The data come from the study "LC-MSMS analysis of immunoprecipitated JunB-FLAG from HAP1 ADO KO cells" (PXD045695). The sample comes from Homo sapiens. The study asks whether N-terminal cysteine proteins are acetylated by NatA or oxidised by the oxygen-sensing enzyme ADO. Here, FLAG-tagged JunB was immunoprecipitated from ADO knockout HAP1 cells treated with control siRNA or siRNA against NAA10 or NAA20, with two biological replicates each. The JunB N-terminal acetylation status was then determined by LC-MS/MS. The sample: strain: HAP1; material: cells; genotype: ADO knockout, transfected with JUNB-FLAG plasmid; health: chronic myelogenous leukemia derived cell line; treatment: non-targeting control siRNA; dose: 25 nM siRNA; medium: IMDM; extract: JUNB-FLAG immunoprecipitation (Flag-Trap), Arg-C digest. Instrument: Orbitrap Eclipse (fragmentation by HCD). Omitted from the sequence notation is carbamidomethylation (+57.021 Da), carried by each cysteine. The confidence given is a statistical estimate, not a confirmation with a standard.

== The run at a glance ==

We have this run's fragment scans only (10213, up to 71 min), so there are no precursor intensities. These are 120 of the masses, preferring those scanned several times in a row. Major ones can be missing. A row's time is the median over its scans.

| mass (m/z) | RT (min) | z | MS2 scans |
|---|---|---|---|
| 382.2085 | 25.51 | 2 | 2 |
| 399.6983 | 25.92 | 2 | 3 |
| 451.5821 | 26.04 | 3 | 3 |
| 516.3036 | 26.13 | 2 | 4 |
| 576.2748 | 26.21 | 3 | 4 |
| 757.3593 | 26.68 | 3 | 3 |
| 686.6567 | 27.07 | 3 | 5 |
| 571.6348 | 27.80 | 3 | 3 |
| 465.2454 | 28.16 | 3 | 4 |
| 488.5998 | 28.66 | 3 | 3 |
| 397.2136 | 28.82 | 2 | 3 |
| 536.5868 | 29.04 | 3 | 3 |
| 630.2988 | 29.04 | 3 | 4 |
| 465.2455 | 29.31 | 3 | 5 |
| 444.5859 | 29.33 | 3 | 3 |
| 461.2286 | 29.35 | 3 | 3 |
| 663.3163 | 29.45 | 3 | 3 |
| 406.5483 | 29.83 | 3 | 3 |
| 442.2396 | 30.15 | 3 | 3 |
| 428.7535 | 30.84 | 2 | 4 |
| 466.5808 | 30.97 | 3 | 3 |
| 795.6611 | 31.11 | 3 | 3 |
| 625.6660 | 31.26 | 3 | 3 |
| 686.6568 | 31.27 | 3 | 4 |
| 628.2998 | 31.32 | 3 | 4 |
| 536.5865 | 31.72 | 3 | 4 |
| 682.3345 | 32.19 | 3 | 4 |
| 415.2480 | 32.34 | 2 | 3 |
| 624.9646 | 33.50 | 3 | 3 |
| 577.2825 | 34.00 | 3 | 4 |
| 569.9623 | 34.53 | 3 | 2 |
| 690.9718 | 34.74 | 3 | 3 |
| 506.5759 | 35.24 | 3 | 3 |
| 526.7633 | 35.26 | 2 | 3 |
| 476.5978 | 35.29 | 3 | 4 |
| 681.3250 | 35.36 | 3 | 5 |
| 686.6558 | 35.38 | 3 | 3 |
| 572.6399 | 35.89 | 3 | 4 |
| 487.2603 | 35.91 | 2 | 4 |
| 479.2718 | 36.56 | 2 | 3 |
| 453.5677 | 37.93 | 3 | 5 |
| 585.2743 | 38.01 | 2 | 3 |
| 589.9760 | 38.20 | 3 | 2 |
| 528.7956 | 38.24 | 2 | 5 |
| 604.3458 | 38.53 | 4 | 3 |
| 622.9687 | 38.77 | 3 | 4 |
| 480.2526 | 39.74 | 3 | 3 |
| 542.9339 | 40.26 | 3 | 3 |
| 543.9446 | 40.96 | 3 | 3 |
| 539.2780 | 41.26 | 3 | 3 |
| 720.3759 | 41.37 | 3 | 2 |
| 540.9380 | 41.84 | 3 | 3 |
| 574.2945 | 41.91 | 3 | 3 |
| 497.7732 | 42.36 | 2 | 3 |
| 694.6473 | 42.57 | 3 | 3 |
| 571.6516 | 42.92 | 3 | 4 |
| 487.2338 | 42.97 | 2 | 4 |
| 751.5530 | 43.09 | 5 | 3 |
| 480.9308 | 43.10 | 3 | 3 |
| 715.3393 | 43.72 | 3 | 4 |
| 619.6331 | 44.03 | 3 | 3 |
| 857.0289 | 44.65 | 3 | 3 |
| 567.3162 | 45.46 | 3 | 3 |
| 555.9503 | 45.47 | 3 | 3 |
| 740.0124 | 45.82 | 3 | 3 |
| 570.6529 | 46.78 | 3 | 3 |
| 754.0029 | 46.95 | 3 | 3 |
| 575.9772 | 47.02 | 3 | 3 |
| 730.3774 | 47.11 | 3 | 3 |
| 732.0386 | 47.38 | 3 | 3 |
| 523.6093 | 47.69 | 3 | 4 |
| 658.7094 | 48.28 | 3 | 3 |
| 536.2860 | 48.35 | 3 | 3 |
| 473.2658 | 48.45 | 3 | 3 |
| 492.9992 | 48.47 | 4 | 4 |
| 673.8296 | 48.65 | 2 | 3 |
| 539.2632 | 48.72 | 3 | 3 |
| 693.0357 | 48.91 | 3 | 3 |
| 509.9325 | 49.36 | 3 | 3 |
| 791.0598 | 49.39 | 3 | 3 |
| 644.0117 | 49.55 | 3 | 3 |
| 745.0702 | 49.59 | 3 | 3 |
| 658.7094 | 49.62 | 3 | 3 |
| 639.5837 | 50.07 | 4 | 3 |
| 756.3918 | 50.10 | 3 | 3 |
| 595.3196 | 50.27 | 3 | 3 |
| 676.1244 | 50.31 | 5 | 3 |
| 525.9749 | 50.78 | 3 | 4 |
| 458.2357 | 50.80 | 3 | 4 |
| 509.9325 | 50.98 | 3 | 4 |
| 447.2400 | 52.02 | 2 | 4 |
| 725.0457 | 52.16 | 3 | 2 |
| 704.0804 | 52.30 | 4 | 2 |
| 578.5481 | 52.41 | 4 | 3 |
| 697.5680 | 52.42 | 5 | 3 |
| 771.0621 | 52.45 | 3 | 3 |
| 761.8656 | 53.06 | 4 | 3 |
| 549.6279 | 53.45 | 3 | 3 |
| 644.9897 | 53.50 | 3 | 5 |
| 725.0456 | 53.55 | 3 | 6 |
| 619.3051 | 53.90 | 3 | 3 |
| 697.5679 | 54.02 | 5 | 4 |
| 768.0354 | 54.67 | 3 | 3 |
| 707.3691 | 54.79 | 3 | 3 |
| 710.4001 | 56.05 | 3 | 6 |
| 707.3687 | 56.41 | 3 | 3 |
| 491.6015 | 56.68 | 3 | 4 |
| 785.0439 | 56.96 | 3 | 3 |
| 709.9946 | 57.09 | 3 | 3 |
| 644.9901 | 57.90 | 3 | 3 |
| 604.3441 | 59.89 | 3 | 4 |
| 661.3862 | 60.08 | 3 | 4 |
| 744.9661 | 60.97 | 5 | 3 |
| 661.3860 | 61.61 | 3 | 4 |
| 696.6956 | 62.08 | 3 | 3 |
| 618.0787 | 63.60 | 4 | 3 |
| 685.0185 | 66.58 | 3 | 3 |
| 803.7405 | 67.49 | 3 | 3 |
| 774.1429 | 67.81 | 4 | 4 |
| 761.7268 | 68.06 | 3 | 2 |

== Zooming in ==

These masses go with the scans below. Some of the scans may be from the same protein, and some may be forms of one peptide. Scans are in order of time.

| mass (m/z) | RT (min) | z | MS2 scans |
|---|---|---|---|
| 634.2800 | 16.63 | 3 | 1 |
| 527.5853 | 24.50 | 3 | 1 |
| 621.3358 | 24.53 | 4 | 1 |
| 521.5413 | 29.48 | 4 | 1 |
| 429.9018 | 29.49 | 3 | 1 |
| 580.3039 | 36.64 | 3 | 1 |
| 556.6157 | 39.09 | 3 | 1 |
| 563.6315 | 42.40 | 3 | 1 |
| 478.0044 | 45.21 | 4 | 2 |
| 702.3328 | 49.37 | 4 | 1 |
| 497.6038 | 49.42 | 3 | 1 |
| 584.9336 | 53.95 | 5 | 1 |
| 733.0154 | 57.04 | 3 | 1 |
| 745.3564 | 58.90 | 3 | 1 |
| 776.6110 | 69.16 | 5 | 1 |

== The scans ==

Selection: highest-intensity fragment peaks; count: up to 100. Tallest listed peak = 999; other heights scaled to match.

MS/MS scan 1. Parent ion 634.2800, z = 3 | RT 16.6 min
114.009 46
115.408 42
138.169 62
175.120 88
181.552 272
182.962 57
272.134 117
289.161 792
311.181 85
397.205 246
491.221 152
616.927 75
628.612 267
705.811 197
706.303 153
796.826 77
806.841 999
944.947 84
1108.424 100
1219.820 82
Assigned peaks: 175.120 y1, 272.134 y2-17, 289.161 y2, 311.181 b3, 397.205 b8^2, 491.221 y4, 628.612 precursor-17^3, 705.811 b13^2, 806.841 b15^2, 1108.424 y9
Sequence: GPRPGRGDMEQNDSDNR (90%)
Source protein: Ras GTPase-activating protein-binding protein 2 (G3BP2, Q9UN86)

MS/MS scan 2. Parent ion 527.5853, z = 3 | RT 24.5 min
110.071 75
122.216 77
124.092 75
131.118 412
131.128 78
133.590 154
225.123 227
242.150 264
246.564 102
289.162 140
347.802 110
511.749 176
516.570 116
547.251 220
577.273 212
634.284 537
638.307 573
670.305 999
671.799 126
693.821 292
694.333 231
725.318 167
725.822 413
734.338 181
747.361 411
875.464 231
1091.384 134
Assigned peaks: 225.123 b2-17, 242.150 b2, 289.162 y2, 511.749 y8^2, 547.251 y4, 577.273 y9^2, 634.284 y5, 638.307 y11-64^2, 670.305 y11^2, 725.318 y12-18^2, 725.822 y12-17^2, 734.338 y12^2, 747.361 y6, 875.464 y7
Sequence: LQGEMM[Oxidation]KLSEENR (85%); or LQGEM[Oxidation]MKLSEENR (15%)
These differ only in where the modification sits.
Source protein: Vesicle-associated membrane protein-associated protein A (VAPA, Q9P0L0)

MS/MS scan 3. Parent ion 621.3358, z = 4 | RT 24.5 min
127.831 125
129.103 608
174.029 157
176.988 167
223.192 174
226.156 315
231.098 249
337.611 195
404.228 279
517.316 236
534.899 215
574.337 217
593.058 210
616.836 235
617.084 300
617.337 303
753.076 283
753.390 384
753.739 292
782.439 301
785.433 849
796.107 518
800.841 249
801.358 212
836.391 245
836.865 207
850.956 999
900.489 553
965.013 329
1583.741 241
Assigned peaks: none made
Sequence: no confident match

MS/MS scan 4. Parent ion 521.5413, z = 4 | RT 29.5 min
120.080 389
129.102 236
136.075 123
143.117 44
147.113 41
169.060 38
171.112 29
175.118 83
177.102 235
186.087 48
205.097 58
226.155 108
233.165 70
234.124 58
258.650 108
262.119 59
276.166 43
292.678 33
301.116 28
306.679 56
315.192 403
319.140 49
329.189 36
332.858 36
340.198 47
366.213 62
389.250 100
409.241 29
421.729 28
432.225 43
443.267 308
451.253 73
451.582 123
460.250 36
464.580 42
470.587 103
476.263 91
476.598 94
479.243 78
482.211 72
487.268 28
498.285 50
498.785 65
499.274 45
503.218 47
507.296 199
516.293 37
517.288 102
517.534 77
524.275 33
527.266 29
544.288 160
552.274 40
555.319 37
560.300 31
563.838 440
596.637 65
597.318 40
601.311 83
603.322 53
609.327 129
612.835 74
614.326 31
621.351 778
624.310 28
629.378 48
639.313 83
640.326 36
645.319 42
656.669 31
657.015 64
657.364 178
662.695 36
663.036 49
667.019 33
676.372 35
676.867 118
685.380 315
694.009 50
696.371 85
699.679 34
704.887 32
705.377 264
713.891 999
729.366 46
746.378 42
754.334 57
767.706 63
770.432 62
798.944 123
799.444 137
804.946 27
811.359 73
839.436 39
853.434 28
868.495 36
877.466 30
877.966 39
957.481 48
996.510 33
Assigned peaks: none made
Sequence: no confident match

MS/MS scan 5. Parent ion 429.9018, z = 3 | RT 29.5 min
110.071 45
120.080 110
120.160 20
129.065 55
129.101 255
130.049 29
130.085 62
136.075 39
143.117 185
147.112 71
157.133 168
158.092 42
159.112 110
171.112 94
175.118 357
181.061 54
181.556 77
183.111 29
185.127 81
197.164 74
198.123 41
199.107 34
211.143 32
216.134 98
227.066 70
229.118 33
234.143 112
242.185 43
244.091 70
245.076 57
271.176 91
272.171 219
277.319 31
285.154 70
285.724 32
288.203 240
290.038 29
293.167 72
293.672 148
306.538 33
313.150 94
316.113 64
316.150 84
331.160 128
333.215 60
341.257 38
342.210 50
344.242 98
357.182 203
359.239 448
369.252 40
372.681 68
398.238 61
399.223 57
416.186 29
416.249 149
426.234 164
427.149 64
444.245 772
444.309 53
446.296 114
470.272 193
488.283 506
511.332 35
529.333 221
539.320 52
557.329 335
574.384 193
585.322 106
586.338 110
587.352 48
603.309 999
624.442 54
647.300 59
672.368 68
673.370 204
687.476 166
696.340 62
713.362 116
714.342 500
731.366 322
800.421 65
Assigned peaks: 157.133 internal-AL-28, 158.092 y1-17, 175.118 y1, 185.127 internal-AL, 198.123 b2-18, 199.107 b2-17, 216.134 b2, 227.066 internal-DE-18, 229.118 internal-DL, 244.091 internal-QD, 245.076 internal-DE, 271.176 y2-17, 288.203 y2, 313.150 b3-18, 316.113 internal-DEA, 316.150 internal-SDL, 331.160 b3, 342.210 y3-17, 357.182 y6-18^2, 359.239 y3, 416.249 a4, 426.234 b4-18, 444.245 b4, 470.272 y4-18, 488.283 y4, 529.333 a5, 539.320 b5-18, 557.329 b5, 603.309 y5, 713.362 y6-18, 714.342 y6-17, 731.366 y6, 800.421 b7
Sequence: KSDLIQDEALR (99%)
Source protein: E3 SUMO-protein ligase NSE2 (NSMCE2, Q96MF7)

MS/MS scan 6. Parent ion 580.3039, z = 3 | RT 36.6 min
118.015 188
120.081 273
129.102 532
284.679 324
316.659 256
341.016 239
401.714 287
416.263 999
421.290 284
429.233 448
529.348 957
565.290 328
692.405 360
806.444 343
Assigned peaks: 401.714 b7^2, 416.263 y3, 529.348 y4, 692.405 y5, 806.444 y6
Sequence: KIKEGMDMNYIIQR (90%)
Source protein: SAP30-binding protein (SAP30BP, Q9UHR5)

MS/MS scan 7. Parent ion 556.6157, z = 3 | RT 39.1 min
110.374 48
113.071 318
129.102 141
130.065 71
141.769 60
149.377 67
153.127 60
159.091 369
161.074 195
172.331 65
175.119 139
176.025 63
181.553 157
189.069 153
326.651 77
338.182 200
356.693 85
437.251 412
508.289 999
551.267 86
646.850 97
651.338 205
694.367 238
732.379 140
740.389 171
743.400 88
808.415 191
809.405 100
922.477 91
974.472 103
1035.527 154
Assigned peaks: 159.091 W immonium, 161.074 a2, 175.119 y1, 189.069 b2, 338.182 y2, 437.251 y3, 508.289 y4, 694.367 y5, 740.389 y12^2, 808.415 y6, 974.472 b9
Sequence: GMTSKQLNNWAVYR (99%)
Source protein: Structural maintenance of chromosomes flexible hinge domain-containing protein 1 (SMCHD1, A6NHR9)

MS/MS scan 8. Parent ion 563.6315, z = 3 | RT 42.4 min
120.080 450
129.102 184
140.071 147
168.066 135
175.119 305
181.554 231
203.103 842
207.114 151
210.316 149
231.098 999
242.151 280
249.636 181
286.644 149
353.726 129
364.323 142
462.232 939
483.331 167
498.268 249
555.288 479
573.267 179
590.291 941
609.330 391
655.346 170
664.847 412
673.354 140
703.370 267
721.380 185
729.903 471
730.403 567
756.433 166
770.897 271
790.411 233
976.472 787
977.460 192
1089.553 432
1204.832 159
Assigned peaks: 175.119 y1, 203.103 a2, 231.098 b2, 242.151 internal-LQ, 286.644 y5-18^2, 462.232 y4, 483.331 internal-LQKL, 573.267 y5-17, 590.291 y5, 609.330 y11^2, 664.847 y12-17^2, 673.354 y12^2, 703.370 y6, 721.380 y13-17^2, 729.903 y13^2, 730.403 y13^2 isotope, 790.411 y7, 976.472 y9, 1089.553 y10
Sequence: TELQKLGESLQSAER (99%)
Source protein: Kinesin-like protein KIF20A (KIF20A, O95235)

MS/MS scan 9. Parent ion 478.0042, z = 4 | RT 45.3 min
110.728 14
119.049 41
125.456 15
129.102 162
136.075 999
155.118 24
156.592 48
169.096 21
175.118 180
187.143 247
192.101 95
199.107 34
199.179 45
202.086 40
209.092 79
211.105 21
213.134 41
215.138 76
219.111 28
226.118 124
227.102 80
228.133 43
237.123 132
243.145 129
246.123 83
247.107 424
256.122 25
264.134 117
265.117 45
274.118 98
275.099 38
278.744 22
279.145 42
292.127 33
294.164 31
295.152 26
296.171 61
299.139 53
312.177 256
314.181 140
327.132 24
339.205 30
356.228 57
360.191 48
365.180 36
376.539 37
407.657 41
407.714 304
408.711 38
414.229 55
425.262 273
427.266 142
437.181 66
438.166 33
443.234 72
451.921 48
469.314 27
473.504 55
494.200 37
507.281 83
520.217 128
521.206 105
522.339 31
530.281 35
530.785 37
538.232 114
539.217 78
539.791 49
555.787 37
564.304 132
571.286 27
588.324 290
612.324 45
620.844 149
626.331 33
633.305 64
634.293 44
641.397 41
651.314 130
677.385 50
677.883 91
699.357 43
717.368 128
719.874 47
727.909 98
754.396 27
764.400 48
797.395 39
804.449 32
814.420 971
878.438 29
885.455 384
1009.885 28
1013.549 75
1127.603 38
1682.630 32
Assigned peaks: 136.075 Y immonium, 156.592 y2^2, 169.096 internal-AP, 175.118 y1, 187.143 internal-TL-28, 199.107 internal-PE-28, 209.092 internal-PE-18, 213.134 y3^2, 215.138 internal-TL, 227.102 internal-PE, 228.133 internal-LN, 237.123 internal-YT-28, 243.145 internal-NK, 247.107 internal-YT-18, 264.134 a2, 265.117 internal-YT, 274.118 b2-18, 275.099 b2-17, 292.127 b2, 295.152 y2-17, 299.139 internal-YY-28, 312.177 y2, 314.181 internal-NKA, 327.132 internal-YY, 356.228 internal-LNK, 376.539 y9^3, 407.714 y6^2, 414.229 y10^3, 425.262 y3, 427.266 internal-LNKA, 437.181 b3-18, 438.166 b3-17, 443.234 y7^2, 451.921 y11^3, 469.314 internal-LLNK, 473.504 precursor-18^4, 507.281 y8^2, 538.232 b4-18, 539.217 b4-17, 539.791 b9-17^2, 555.787 y9-17^2, 564.304 y9^2, 588.324 y4, 612.324 y10-17^2, 620.844 y10^2, 651.314 b5-18, 677.385 y11^2, 699.357 y5-18, 717.368 y5, 727.909 y12^2, 764.400 b6-18, 797.395 y6-17, 814.420 y6, 878.438 b7-18, 885.455 y7, 1013.549 y8, 1127.603 y9
Sequence: QYYTLLNKAPEYLHR (99%)
Source protein: Ras GTPase-activating protein-binding protein 2 (G3BP2, Q9UN86)

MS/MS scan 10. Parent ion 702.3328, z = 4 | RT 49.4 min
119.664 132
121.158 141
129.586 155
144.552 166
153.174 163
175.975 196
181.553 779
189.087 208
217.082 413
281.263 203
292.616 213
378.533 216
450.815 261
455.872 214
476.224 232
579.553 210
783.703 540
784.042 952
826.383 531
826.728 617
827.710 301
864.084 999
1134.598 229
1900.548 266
Assigned peaks: 189.087 b2, 826.383 y15^2
Sequence: STPPSSAIDIDATGLDAEENDIPANHR (60%)
Source protein: Voltage-dependent L-type calcium channel subunit beta-2 (CACNB2, Q08289), if the peptide is right

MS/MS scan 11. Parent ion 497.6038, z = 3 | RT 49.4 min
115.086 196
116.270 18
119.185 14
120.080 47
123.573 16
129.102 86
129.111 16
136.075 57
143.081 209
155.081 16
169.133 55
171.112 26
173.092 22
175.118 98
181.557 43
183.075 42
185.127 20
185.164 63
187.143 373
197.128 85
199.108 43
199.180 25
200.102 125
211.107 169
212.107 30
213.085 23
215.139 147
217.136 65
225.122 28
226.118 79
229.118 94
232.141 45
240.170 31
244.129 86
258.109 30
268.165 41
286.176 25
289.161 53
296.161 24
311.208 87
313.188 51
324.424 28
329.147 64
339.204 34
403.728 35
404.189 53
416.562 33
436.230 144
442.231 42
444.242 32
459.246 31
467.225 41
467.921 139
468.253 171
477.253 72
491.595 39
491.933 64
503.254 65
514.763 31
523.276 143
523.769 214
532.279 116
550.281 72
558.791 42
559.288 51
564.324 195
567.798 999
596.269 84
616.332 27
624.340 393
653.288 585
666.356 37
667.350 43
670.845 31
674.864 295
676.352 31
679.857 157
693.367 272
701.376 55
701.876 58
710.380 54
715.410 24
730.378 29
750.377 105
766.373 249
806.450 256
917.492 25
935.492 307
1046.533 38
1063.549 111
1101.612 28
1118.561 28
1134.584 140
Assigned peaks: 115.086 a2, 120.080 F immonium, 143.081 b2, 155.081 internal-AT-18, 173.092 internal-AT, 175.118 y1, 185.127 internal-LA, 187.143 internal-TL-28, 197.128 internal-TL-18, 200.102 internal-AQ, 215.139 internal-TL, 226.118 b3-18, 244.129 b3, 258.109 internal-QE, 268.165 internal-ATL-18, 286.176 internal-ATL, 289.161 y2, 313.188 internal-LAQ, 329.147 internal-AQE, 339.204 b4-18, 403.728 y6^2, 416.562 y10^3, 436.230 y3, 442.231 internal-LAQE, 459.246 y7-18^2, 468.253 y7^2, 491.595 precursor-18^3, 491.933 precursor-17^3, 523.276 y8-18^2, 523.769 y8-17^2, 532.279 y8^2, 558.791 y9-18^2, 559.288 y9-17^2, 564.324 y4, 567.798 y9^2, 624.340 y10^2, 666.356 y11-17^2, 674.864 y11^2, 693.367 y5, 701.376 y12-18^2, 701.876 y12-17^2, 710.380 y12^2, 806.450 y6, 917.492 y7-18, 935.492 y7, 1046.533 y8-17, 1063.549 y8, 1134.584 y9
Sequence: AATLAQELEKFNR (99%)
Source protein: Structural maintenance of chromosomes protein 1A (SMC1A, Q14683)

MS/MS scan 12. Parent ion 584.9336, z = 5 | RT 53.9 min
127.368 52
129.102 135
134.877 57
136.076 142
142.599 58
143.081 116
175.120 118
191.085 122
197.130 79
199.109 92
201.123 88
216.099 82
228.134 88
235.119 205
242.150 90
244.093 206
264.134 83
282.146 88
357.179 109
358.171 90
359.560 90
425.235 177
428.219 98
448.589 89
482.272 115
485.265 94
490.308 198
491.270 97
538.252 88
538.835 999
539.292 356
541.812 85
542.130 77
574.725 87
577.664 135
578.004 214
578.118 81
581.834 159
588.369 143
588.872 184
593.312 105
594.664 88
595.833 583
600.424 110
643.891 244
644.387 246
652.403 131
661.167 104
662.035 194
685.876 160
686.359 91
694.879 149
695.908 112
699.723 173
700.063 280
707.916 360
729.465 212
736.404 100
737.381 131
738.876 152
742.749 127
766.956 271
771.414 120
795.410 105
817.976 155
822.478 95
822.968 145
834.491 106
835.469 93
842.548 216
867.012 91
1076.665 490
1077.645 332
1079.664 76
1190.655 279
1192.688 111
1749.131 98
Assigned peaks: 175.120 y1, 197.130 internal-VP, 199.109 internal-PT, 216.099 a2, 228.134 internal-NI, 235.119 internal-PH, 244.093 b2, 357.179 b3, 358.171 internal-TQQ, 359.560 y9^3, 425.235 b7^2, 428.219 internal-PTTQ, 490.308 y8^2, 538.835 y9^2, 539.292 b9^2, 577.664 y15^3, 588.369 y10^2, 588.872 y10^2 isotope, 595.833 b10^2, 600.424 y5, 643.891 y11-17^2, 652.403 y11^2, 685.876 b12-18^2, 694.879 b12^2, 707.916 y12-17^2, 729.465 y6, 736.404 b13-18^2, 766.956 y13^2, 842.548 y7, 1076.665 y9, 1190.655 b10
Sequence: NELKIHNIDIPTTQQVPHIEALLKR (99%)
Source protein: Structural maintenance of chromosomes flexible hinge domain-containing protein 1 (SMCHD1, A6NHR9)

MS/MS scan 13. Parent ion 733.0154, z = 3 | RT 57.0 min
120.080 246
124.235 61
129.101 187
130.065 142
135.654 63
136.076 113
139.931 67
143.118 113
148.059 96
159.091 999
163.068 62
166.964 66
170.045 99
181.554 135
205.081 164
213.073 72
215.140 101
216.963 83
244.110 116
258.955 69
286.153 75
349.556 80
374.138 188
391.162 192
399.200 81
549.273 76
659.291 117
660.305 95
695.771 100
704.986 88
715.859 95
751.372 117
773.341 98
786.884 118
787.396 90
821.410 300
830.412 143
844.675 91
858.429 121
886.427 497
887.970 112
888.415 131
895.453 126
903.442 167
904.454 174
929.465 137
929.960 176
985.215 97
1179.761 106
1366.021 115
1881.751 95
Assigned peaks: 120.080 F immonium, 148.059 y1, 159.091 W immonium, 205.081 y2, 244.110 internal-WG, 286.153 b2, 391.162 y3, 659.291 b5, 715.859 b12^2, 751.372 b13^2, 773.341 b6, 786.884 b14^2, 821.410 b15-18^2, 830.412 b15^2, 858.429 a7, 886.427 b7
Sequence: RENMQNIKSSLEAASFWGE (99%)
Source protein: Serine/threonine-protein kinase RIO2 (RIOK2, Q9BVS4)

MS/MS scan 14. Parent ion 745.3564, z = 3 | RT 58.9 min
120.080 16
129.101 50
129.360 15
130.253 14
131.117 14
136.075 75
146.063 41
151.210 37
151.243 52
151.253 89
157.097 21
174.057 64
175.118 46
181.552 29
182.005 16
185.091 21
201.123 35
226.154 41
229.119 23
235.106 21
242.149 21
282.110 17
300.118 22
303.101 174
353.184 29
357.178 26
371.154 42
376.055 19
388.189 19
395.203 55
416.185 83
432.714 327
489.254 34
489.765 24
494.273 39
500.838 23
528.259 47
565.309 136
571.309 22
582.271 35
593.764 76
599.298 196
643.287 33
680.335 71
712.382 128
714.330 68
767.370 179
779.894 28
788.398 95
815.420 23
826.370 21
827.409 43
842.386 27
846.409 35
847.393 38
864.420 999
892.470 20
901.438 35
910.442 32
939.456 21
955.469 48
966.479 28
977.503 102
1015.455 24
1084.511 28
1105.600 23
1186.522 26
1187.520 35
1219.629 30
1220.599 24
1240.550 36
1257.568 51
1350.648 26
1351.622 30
Assigned peaks: 129.101 internal-VG-28, 136.075 Y immonium, 146.063 a1, 157.097 internal-VG, 174.057 b1, 175.118 y1, 185.091 internal-PS, 226.154 internal-PK, 242.149 internal-LQ, 282.110 internal-PSD-18, 300.118 internal-PSD, 303.101 b2, 357.178 internal-LQD, 371.154 internal-PSDA, 388.189 a3, 395.203 y3, 416.185 b3, 432.714 y8^2, 489.254 y9^2, 494.273 y4, 528.259 internal-PKMNG, 565.309 y5, 593.764 b10^2, 599.298 internal-PKMNGA, 680.335 y6, 767.370 y7, 779.894 y15-17^2, 788.398 y15^2, 826.370 b15-18^2, 846.409 y8-18, 847.393 y8-17, 864.420 y8, 901.438 y17-17^2, 966.479 y18^2, 977.503 y9, 1015.455 b8, 1186.522 b10, 1187.520 b10 isotope, 1257.568 b11, 1350.648 y13
Sequence: [Acetyl]-MELQDPKMNGALPSDAVGYR (99%)
Source protein: Sodium-coupled neutral amino acid transporter 5 (SLC38A5, Q8WUX1)

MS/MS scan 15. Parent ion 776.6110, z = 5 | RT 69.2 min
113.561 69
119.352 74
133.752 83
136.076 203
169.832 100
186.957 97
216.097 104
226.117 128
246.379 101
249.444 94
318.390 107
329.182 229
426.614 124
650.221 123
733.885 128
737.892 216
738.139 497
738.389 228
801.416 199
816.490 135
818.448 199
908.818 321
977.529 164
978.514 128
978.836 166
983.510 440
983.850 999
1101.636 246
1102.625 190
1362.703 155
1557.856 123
Assigned peaks: 136.076 Y immonium, 216.097 b2, 329.182 b3, 801.416 b7-17, 816.490 y7, 818.448 b7, 983.510 y26^3, 983.850 y26^3 isotope, 1101.636 y10
Sequence: TNLIVNYLPQNMTQDELRSLFSSIGEVESAKLIR (60%)
Source protein: ELAV-like protein 1 (ELAVL1, Q15717), if the peptide is right

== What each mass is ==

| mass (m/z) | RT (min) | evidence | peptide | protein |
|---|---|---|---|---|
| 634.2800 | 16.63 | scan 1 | GPRPGRGDMEQNDSDNR | G3BP2 |
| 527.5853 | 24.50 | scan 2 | LQGEMM[Oxidation]KLSEENR (site uncertain) | VAPA |
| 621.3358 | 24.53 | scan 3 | no label | - |
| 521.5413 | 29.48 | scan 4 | no label | - |
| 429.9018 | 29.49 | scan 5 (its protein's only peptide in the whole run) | KSDLIQDEALR | NSMCE2 (rests on one peptide) |
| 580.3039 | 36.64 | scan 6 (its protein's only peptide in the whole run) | KIKEGMDMNYIIQR | SAP30BP (rests on one peptide) |
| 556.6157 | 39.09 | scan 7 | GMTSKQLNNWAVYR | SMCHD1 |
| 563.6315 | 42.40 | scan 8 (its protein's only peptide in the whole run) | TELQKLGESLQSAER | KIF20A (rests on one peptide) |
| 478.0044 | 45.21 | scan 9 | QYYTLLNKAPEYLHR | G3BP2 |
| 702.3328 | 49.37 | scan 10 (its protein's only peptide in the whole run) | STPPSSAIDIDATGLDAEENDIPANHR (uncertain) | CACNB2, if the peptide is right (rests on one peptide) |
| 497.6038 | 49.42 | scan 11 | AATLAQELEKFNR | SMC1A |
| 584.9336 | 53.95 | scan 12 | NELKIHNIDIPTTQQVPHIEALLKR | SMCHD1 |
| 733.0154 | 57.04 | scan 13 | RENMQNIKSSLEAASFWGE | RIOK2 |
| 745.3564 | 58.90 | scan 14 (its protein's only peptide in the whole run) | [Acetyl]-MELQDPKMNGALPSDAVGYR | SLC38A5 (rests on one peptide) |
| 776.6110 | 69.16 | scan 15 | TNLIVNYLPQNMTQDELRSLFSSIGEVESAKLIR (uncertain) | ELAVL1, if the peptide is right |

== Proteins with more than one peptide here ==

- Scans 1 and 9: 2 peptides of Ras GTPase-activating protein-binding protein 2 (G3BP2, Q9UN86). These scans cover residues 18-32 and 306-322 of its 482 residues.
- Scans 7 and 12: 2 peptides of Structural maintenance of chromosomes flexible hinge domain-containing protein 1 (SMCHD1, A6NHR9). These scans cover residues 188-201 and 1670-1694 of its 2005 residues.